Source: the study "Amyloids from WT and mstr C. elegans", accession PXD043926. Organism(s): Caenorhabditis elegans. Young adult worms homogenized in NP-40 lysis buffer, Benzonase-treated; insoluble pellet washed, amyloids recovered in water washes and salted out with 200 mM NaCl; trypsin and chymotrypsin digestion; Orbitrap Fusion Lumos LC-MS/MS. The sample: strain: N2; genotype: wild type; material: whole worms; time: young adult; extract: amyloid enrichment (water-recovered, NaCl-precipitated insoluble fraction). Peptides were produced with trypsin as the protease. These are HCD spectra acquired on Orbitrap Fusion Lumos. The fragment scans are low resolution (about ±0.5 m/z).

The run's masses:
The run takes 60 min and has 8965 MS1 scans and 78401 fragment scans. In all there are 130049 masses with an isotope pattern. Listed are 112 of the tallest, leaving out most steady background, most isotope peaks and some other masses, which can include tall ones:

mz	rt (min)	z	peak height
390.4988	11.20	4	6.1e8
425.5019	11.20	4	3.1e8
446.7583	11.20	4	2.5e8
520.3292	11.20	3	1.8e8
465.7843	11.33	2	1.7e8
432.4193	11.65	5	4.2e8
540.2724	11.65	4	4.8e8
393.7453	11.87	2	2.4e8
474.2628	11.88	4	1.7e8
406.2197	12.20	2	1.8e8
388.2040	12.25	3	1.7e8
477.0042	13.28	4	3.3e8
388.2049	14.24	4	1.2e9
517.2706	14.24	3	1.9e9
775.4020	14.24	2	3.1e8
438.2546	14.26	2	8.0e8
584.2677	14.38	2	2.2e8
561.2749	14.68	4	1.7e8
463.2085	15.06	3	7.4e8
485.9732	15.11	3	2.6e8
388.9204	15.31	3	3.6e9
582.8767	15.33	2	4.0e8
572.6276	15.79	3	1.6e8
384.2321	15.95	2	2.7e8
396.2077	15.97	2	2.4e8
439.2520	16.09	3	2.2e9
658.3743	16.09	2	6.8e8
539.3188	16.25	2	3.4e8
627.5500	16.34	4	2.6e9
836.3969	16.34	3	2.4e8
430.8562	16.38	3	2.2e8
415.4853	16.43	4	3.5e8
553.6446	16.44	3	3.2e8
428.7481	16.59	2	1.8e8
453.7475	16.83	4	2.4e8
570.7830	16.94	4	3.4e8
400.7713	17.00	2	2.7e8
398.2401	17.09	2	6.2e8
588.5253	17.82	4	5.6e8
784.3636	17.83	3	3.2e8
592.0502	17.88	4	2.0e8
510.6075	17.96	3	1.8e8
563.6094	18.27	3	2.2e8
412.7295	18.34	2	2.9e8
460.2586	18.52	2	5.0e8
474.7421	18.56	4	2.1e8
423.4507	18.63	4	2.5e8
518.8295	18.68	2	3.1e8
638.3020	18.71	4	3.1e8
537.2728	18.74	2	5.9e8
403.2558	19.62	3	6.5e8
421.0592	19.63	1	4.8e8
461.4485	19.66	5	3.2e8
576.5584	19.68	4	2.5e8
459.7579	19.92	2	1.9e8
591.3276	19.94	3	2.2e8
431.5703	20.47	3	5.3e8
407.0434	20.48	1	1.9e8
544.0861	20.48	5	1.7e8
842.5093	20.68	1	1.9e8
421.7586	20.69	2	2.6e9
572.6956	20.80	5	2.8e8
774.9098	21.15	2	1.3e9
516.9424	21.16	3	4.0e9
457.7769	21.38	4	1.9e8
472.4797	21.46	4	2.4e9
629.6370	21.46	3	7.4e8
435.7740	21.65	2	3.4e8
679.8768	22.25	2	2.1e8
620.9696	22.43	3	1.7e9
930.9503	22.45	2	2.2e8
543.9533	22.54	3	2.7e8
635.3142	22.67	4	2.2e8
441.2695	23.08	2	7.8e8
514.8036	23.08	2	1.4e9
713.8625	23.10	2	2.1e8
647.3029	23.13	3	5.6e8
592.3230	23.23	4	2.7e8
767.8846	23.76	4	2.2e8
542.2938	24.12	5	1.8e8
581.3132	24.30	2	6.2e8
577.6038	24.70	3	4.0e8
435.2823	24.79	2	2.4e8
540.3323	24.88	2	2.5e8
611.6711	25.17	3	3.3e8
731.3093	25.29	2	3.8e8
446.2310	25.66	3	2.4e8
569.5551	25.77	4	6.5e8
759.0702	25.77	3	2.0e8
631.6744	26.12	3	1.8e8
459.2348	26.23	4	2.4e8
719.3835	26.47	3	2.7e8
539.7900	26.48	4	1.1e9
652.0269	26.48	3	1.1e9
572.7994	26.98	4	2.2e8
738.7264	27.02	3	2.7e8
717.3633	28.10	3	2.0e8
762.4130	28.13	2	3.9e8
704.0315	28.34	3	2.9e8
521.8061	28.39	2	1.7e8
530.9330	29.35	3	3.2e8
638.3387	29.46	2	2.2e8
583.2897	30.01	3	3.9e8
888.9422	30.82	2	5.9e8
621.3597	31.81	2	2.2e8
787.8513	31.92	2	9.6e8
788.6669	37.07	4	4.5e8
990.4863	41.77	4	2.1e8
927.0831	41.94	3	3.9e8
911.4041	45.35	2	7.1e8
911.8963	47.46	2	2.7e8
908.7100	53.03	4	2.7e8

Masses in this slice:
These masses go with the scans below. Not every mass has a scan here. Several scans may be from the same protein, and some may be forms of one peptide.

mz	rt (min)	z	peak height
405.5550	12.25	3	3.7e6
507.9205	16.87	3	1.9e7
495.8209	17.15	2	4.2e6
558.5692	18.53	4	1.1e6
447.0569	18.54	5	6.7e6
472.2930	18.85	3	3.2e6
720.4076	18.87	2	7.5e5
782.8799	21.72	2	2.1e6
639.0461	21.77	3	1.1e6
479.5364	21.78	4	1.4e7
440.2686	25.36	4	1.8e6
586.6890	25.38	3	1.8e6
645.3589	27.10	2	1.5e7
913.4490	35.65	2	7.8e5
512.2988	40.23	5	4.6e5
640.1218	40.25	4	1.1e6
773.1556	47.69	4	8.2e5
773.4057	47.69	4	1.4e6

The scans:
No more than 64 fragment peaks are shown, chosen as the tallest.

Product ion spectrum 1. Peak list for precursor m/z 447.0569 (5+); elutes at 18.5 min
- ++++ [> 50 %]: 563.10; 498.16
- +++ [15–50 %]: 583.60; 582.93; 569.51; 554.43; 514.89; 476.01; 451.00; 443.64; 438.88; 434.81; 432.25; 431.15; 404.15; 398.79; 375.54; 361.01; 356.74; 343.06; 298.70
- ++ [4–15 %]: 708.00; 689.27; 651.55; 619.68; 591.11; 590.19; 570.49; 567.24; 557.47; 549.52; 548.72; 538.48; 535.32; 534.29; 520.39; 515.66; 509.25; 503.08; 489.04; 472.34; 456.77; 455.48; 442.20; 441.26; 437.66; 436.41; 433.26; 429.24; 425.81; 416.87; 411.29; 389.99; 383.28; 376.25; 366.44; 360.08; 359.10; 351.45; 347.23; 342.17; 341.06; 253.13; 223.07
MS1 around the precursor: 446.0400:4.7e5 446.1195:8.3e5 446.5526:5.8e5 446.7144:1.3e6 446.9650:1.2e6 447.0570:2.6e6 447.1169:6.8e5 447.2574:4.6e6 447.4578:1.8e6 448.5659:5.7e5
Matches:
1) C[+57.0215]RDTGVKLHGITPARPIALR: 99%
Protein: Large ribosomal subunit protein eL34 (rpl-34, A3QMC5)
Peak annotations: 404.15: a3+, 432.25: b3+, 433.26: b3+ 13C, 443.64: precursor-H2O^5, 472.34: y4+, 498.16: y9++, 534.29: b9++, 563.10: b10++, 569.51: y5+, 570.49: y5+ 13C, 582.93: y11++, 590.19: b5+, 591.11: b5+ 13C, 619.68: b11++, 651.55: y12++, 689.27: b6+, 708.00: y13++

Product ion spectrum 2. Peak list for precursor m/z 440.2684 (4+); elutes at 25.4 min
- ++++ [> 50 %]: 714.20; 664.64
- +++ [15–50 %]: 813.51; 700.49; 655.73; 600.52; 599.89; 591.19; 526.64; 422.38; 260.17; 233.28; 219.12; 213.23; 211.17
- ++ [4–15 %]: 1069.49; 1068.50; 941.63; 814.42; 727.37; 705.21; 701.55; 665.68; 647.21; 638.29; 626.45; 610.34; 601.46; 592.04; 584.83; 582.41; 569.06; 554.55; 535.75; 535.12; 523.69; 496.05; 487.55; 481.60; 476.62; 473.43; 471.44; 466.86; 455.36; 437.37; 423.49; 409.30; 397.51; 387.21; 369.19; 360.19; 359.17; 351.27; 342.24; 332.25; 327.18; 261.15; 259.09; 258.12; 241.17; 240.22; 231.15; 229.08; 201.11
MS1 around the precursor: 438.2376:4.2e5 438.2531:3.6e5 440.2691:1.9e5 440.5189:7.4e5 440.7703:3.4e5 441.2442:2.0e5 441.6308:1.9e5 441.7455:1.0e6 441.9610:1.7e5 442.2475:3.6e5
Matches:
1) AFLVEEQKIVNKVIK: 99%
Protein: Large ribosomal subunit protein eL34 (rpl-34, A3QMC5)
Peak annotations: 201.11: b2-H2O+, 219.12: b2+, 260.17: y2+, 332.25: b3+, 342.24: y3-NH3+, 359.17: y3+, 360.19: y3+ 13C, 409.30: b7++, 471.44: y8++, 473.43: b8++, 599.89: y10++, 655.73: y11-H2O++ or y11-NH3++, 664.64: y11++, 700.49: y6+, 714.20: y12++, 813.51: y7+, 814.42: y7+ 13C, 941.63: y8+

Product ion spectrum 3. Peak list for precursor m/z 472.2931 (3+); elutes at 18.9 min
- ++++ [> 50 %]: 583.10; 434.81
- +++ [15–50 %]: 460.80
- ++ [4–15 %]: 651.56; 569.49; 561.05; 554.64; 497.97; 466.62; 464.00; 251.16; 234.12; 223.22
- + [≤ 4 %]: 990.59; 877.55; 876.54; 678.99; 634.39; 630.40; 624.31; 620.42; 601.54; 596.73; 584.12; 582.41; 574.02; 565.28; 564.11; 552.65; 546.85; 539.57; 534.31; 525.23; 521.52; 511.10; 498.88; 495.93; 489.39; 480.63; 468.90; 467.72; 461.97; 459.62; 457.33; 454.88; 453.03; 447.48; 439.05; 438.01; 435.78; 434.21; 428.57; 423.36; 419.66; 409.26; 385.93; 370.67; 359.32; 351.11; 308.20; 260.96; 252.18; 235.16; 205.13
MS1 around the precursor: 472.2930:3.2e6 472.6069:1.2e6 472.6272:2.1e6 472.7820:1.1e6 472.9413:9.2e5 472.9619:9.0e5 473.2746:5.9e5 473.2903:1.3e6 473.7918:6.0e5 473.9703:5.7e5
Relative to scan 1, the neutral mass is about 816.39 Da lighter. Recurring here: scan 1's y5+, y9++, y11++ and y12++.
Matches:
1) LHGITPARPIALR: 99%
Protein: Large ribosomal subunit protein eL34 (rpl-34, A3QMC5)
Peak annotations: 223.22: a2+, 251.16: b2+, 308.20: b3+, 434.81: y12+++, 447.48: y8++, 466.62: precursor-H2O+++, 497.97: y9++, 554.64: y10++, 569.49: y5+, 574.02: y11-H2O++, 583.10: y11++, 651.56: y12++, 876.54: y8-NH3+, 877.55: y8-NH3+ 13C

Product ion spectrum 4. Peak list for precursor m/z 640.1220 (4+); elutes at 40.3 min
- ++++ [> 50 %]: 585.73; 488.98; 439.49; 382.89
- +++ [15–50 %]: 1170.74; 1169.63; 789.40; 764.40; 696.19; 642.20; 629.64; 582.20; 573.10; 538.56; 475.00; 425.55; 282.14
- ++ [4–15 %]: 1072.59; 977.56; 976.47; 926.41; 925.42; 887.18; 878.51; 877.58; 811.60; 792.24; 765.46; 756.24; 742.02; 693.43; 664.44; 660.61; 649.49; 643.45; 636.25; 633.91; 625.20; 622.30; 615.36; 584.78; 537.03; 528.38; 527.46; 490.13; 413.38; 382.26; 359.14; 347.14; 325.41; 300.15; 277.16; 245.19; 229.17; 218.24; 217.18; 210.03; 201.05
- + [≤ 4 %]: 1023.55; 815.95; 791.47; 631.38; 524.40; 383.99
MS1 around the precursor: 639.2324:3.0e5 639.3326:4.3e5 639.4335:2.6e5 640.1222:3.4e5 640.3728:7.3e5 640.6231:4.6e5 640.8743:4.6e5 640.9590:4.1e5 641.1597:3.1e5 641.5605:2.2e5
Matches:
1) LIREHDLVVSLLPFNFHPLVAK: 99%
Protein: Saccharopine dehydrogenase (aass-1, U4PFH6)
Peak annotations: 201.05: y2-NH3+, 218.24: y2+, 300.15: y3-NH3+, 325.41: b5++, 382.89: b6++, 439.49: b7++, 488.98: b8++, 527.46: y5+, 538.56: b9++, 582.20: b10++, 585.73: y10++, 629.64: b11-H2O++, 642.20: y11++, 649.49: b5+, 664.44: y6+, 742.02: y13++, 764.40: b6+, 765.46: b6+ 13C, 791.47: y14++, 811.60: y7+, 877.58: b7+, 878.51: b7+ 13C, 925.42: y8+, 926.41: y8+ 13C, 976.47: b8+, 977.56: b8+ 13C, 1023.55: y18++, 1072.59: y9+, 1169.63: y10+

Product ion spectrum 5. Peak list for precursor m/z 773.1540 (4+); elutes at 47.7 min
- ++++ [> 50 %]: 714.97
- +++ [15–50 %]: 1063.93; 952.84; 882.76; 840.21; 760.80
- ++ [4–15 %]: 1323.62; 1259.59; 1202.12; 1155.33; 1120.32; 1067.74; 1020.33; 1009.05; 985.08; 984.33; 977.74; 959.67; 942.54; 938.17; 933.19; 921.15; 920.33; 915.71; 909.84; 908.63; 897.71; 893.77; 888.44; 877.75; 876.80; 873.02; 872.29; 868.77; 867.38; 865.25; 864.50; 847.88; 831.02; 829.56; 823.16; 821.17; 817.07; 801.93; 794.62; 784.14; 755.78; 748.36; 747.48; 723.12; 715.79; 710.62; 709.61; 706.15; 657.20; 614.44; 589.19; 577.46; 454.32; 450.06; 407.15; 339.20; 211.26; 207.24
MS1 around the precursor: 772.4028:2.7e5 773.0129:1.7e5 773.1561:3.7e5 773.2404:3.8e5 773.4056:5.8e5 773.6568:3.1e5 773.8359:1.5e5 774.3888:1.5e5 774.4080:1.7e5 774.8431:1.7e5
Matches:
1) AYPIQDYISAGAIVREDLSEAHIIMSVK: 50%
2) anything else: 50%
Protein: Saccharopine dehydrogenase (aass-1, U4PFH6), if the peptide is right
Peak annotations: 207.24: a2+, 577.46: y5+, 709.61: y20+++, 747.48: y21+++, 840.21: y23+++, 882.76: y24+++, 952.84: y26+++, 1020.33: y19++, 1063.93: y20++, 1120.32: y21++, 1259.59: y23++

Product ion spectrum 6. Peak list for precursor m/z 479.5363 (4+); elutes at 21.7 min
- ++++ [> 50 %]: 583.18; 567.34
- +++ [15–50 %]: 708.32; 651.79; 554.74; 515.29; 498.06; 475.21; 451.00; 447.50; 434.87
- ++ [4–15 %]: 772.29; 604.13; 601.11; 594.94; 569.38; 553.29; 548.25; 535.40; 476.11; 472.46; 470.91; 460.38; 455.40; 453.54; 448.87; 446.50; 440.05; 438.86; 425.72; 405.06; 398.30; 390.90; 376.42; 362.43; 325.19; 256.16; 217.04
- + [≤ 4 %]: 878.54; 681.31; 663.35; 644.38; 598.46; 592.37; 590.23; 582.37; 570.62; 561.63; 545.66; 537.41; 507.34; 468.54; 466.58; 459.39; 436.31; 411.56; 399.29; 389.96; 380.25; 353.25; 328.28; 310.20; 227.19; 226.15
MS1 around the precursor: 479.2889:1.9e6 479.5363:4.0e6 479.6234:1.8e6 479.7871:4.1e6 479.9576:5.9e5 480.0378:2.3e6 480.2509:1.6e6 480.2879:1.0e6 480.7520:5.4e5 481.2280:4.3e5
Relative to scan 1, this peptide measures about 316.13 Da lighter. The peaks in common include scan 1's y5+, y9++, y11++ and y12++.
Matches:
1) DTGVKLHGITPARPIALR: 98%
Protein: Large ribosomal subunit protein eL34 (rpl-34, A3QMC5)
Peak annotations: 217.04: b2+, 434.87: y12+++, 447.50: y8++, 472.46: y4+ or y13+++, 475.21: precursor-H2O++++, 498.06: y9++, 515.29: y14+++, 548.25: y15+++, 554.74: y10++, 567.34: y16+++, 569.38: y5+, 583.18: y11++, 601.11: y17+++, 651.79: y12++, 708.32: y13++ or y6-NH3+

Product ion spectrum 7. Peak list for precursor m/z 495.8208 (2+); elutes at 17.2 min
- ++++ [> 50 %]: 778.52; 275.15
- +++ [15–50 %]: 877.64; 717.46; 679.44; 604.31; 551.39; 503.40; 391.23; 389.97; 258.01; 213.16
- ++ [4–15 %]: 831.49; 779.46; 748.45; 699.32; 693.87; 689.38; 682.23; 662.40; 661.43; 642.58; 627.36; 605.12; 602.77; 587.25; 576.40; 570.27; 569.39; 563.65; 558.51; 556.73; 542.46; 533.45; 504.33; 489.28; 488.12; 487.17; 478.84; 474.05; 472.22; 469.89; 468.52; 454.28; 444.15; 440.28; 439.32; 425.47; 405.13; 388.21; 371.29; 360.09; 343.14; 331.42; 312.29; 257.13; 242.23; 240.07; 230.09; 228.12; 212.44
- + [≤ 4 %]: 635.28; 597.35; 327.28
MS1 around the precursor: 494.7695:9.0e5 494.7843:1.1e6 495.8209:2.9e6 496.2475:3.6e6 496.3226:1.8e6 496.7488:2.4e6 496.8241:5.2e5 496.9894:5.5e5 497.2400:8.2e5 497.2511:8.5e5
Matches:
1) LVVQYIKK: 95%
Protein: Large ribosomal subunit protein eL34 (rpl-34, A3QMC5)
Peak annotations: 213.16: b2+, 257.13: y2-H2O+, 275.15: y2+, 312.29: b3+, 371.29: y3-NH3+, 388.21: y3+, 389.97: y6++, 439.32: y7++, 551.39: y4+, 661.43: y5-H2O+, 679.44: y5+, 778.52: y6+, 779.46: y6+ 13C, 877.64: y7+

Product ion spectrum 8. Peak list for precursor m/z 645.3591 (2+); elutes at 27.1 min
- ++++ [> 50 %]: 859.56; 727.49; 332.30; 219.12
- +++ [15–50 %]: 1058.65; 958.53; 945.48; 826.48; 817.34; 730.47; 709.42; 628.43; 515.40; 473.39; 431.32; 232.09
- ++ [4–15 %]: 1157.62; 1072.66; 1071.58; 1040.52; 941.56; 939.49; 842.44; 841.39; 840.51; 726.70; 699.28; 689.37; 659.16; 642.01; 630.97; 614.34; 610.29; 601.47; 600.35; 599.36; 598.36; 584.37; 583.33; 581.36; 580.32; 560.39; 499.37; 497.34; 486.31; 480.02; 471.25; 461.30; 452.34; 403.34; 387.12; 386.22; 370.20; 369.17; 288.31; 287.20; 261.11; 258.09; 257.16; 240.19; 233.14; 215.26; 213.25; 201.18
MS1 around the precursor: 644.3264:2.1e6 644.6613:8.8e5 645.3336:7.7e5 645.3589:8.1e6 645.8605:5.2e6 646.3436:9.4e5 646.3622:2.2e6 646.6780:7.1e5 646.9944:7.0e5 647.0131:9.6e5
Relative to scan 2, the neutral mass is about 468.34 Da lighter. Recurring here: that scan's b2+ and b3+. Shifted by that mass, divided by the ion's charge: scan 2's y6+ to 232.09 (y2+ here), y8+ to 473.39 (y4+ here), y12++ to 480.02 (y8++ here).
Matches:
1) AFLVEEQKIVN: 99%
Protein: Large ribosomal subunit protein eL34 (rpl-34, A3QMC5)
Peak annotations: 201.18: b2-H2O+, 215.26: y2-NH3+, 219.12: b2+, 232.09: y2+, 332.30: b3+, 403.34: a4+, 431.32: b4+, 473.39: y4+, 480.02: y8++, 560.39: b5+, 584.37: y5-NH3+, 601.47: y5+, 689.37: b6+, 730.47: y6+, 817.34: b7+, 859.56: y7+, 941.56: y8-NH3+, 945.48: b8+, 958.53: y8+, 1040.52: b9-H2O+, 1058.65: b9+, 1071.58: y9+, 1072.66: y9+ 13C, 1157.62: b10+

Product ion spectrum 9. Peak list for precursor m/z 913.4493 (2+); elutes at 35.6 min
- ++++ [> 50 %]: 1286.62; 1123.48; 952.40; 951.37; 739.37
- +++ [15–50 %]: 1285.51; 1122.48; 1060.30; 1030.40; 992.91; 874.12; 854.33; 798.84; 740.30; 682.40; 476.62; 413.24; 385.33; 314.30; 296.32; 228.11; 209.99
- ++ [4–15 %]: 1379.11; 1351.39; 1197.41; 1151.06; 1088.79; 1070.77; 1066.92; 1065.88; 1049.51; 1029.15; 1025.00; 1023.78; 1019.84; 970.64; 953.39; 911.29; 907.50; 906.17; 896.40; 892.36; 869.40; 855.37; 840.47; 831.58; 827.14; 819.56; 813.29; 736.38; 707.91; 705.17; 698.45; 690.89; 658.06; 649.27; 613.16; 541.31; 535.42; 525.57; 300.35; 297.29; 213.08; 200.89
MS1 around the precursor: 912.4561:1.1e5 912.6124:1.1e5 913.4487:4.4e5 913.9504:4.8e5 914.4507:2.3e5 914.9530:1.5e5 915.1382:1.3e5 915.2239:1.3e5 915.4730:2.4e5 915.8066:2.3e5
Matches:
1) ISLVQYGNPN[+0.9840]GFSAMAR: 98%
Protein: Saccharopine dehydrogenase (aass-1, U4PFH6)
Peak annotations: 228.11: y2-H2O+, 296.32: b3-H2O+, 314.30: b3+, 385.33: a4+, 413.24: b4+, 541.31: b5+, 682.40: y6+, 739.37: y7+, 740.30: y7+ 13C, 854.33: y8+, 855.37: y8+ 13C, 951.37: y9+, 1122.48: y11+, 1285.51: y12+

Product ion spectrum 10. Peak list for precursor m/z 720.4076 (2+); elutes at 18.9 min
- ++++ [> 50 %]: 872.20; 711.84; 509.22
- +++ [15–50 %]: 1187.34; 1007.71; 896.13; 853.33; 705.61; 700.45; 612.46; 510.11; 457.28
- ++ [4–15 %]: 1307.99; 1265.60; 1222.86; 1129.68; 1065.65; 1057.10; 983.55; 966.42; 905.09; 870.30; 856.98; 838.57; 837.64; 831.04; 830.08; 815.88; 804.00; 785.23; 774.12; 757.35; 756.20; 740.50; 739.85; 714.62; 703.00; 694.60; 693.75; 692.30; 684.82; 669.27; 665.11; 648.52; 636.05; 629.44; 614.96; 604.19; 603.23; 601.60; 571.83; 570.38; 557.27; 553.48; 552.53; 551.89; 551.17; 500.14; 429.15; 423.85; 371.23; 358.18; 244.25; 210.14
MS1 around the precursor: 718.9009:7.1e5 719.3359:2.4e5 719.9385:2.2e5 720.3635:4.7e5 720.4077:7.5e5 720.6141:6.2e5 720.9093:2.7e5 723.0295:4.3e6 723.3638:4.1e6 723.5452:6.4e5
Matches:
1) SGVNVLIQPSNRR: 99%
Protein: Saccharopine dehydrogenase (aass-1, U4PFH6)
Peak annotations: 244.25: b3+, 358.18: b4+, 429.15: a5+, 457.28: b5+, 570.38: b6+, 629.44: y5+, 648.52: y11++, 711.84: precursor-H2O++, 870.30: y7+, 983.55: y8+, 1065.65: y9-NH3+, 1265.60: b12+

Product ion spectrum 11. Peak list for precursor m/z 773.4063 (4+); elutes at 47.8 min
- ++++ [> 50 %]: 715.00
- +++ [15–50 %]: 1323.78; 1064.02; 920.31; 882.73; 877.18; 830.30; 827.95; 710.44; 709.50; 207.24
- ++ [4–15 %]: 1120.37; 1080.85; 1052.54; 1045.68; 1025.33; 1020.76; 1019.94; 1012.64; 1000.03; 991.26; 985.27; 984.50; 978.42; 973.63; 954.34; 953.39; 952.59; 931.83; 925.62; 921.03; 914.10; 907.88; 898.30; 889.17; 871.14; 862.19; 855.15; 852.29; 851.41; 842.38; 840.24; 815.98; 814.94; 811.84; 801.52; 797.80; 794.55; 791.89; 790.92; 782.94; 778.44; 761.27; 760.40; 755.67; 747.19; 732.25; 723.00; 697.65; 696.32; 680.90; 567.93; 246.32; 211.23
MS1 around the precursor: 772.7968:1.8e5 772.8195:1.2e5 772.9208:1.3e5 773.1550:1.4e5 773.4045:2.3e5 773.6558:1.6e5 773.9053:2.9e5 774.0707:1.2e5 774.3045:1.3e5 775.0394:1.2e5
Matches:
1) AYPIQDYISAGAIVREDLSEAHIIMSVK selected as M+1: 90%
Protein: Saccharopine dehydrogenase (aass-1, U4PFH6)
Peak annotations: 207.24: a2+, 246.32: y2+, 732.25: b14++, 851.41: b7+, 882.73: y24+++, 984.50: y18++, 1064.02: y20++, 1120.37: y21++

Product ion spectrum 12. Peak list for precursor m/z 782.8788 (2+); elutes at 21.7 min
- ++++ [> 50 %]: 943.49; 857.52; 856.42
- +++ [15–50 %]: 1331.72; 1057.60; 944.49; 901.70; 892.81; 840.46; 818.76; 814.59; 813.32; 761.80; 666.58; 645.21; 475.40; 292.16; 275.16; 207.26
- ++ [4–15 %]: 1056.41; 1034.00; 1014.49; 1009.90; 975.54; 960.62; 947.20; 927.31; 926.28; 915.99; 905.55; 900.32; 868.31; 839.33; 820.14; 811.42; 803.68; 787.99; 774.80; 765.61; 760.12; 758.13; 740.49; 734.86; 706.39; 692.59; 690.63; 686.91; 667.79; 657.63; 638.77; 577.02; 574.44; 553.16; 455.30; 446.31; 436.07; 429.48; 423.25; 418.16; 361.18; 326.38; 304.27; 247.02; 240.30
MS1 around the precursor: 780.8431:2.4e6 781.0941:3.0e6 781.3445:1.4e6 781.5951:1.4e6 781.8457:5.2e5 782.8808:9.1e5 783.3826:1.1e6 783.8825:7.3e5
Matches:
1) AYGGC[+57.0215]LSPNAVK[+43.0058]ER: 90%
Protein: Large ribosomal subunit protein eL34 (rpl-34, A3QMC5)
Peak annotations: 292.16: b3+, 304.27: y2+, 475.40: y3+, 574.44: y4+, 645.21: y5+, 856.42: y7+, 943.49: y8+

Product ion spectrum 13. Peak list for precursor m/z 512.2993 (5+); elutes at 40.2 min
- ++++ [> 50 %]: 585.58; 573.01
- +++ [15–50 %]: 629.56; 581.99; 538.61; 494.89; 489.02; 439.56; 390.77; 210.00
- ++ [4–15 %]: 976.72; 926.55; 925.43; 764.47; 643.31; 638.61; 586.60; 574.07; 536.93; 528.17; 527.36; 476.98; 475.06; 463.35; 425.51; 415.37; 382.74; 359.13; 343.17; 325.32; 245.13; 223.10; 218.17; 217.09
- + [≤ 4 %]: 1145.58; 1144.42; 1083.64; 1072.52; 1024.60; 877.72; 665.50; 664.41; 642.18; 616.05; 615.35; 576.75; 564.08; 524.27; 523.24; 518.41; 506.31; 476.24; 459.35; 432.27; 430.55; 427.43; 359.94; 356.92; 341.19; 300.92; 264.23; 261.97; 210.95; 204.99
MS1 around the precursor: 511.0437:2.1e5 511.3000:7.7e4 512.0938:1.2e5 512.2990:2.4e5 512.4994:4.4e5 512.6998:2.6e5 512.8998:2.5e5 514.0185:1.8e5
Same neutral mass as scan 4, in a different charge state and at about the same time. Recurring here: that scan's b8++, b9++, b10++, y5+, y6+, y8+, y9+ and y10++.
Matches:
1) LIREHDLVVSLLPFNFHPLVAK: 99%
Protein: Saccharopine dehydrogenase (aass-1, U4PFH6)
Peak annotations: 325.32: b5++, 382.74: b6++, 439.56: b7++, 489.02: b8++, 494.89: y13+++, 527.36: y5+, 536.93: y9++, 538.61: b9++, 581.99: b10++, 585.58: y10++, 629.56: b11-H2O++, 638.61: b11++, 664.41: y6+, 764.47: b6+, 925.43: y8+, 976.72: b8+, 1072.52: y9+

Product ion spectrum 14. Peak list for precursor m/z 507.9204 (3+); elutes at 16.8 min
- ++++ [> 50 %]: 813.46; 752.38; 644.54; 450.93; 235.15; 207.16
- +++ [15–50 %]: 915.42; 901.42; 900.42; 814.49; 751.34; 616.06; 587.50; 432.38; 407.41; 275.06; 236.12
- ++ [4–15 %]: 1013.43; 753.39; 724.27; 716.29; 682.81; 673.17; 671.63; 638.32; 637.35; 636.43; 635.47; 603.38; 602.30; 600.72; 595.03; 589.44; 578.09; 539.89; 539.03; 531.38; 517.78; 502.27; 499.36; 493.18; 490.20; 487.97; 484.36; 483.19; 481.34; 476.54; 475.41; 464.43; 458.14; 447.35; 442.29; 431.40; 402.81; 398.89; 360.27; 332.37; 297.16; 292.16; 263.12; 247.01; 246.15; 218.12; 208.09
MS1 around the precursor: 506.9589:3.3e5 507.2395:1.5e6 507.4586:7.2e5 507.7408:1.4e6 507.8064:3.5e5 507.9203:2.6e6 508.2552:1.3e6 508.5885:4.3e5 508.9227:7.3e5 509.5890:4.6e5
Compared with scan 12, the neutral mass is about 43.00 Da lighter. The peaks in common include scan 12's b3+. Moved by the same mass: that scan's y3+ to 432.38, y4+ to 531.38, y5+ to 602.30, y7+ to 813.46, y8+ to 900.42.
Matches:
1) AYGGC[+57.0215]LSPNAVKER: 99%
Protein: Large ribosomal subunit protein eL34 (rpl-34, A3QMC5)
Peak annotations: 207.16: a2+, 235.15: b2+, 292.16: b3+, 407.41: y7++, 432.38: y3+, 450.93: y8++, 502.27: precursor-H2O+++, 531.38: y4+, 587.50: y10++, 602.30: y5+, 616.06: y11++, 644.54: y12++, 716.29: y6+, 813.46: y7+, 814.49: y7+ 13C, 900.42: y8+, 901.42: y8+ 13C, 1013.43: y9+

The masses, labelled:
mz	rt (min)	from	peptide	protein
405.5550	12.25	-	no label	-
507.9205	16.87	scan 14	AYGGC[+57.0215]LSPNAVKER	rpl-34
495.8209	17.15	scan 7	LVVQYIKK	rpl-34
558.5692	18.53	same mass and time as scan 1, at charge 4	C[+57.0215]RDTGVKLHGITPARPIALR	rpl-34
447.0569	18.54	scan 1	C[+57.0215]RDTGVKLHGITPARPIALR	rpl-34
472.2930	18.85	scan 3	LHGITPARPIALR	rpl-34
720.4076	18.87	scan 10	SGVNVLIQPSNRR	aass-1
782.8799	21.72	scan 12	AYGGC[+57.0215]LSPNAVK[+43.0058]ER	rpl-34
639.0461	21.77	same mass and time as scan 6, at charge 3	DTGVKLHGITPARPIALR	rpl-34
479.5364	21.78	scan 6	DTGVKLHGITPARPIALR	rpl-34
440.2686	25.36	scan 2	AFLVEEQKIVNKVIK	rpl-34
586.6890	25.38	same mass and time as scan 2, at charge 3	AFLVEEQKIVNKVIK	rpl-34
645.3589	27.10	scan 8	AFLVEEQKIVN	rpl-34
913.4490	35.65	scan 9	ISLVQYGNPN[+0.9840]GFSAMAR	aass-1
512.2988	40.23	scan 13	LIREHDLVVSLLPFNFHPLVAK	aass-1
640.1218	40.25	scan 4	LIREHDLVVSLLPFNFHPLVAK	aass-1
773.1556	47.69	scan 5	AYPIQDYISAGAIVREDLSEAHIIMSVK (uncertain)	aass-1, if the peptide is right
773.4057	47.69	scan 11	AYPIQDYISAGAIVREDLSEAHIIMSVK selected as M+1	aass-1

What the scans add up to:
- Scans 1, 2, 3, 6, 7, 8, 12 and 14: 7 peptides of Large ribosomal subunit protein eL34 (rpl-34, A3QMC5). These scans cover residues 30-37, 44-63, 75-88 and 92-106 of its 110 residues.
- Scans 4, 9, 10, 11 and 13: 4 peptides of Saccharopine dehydrogenase (aass-1, U4PFH6). These scans cover residues 59-99, 571-592 and 883-899 of its 952 residues. Scan 5 may belong here too.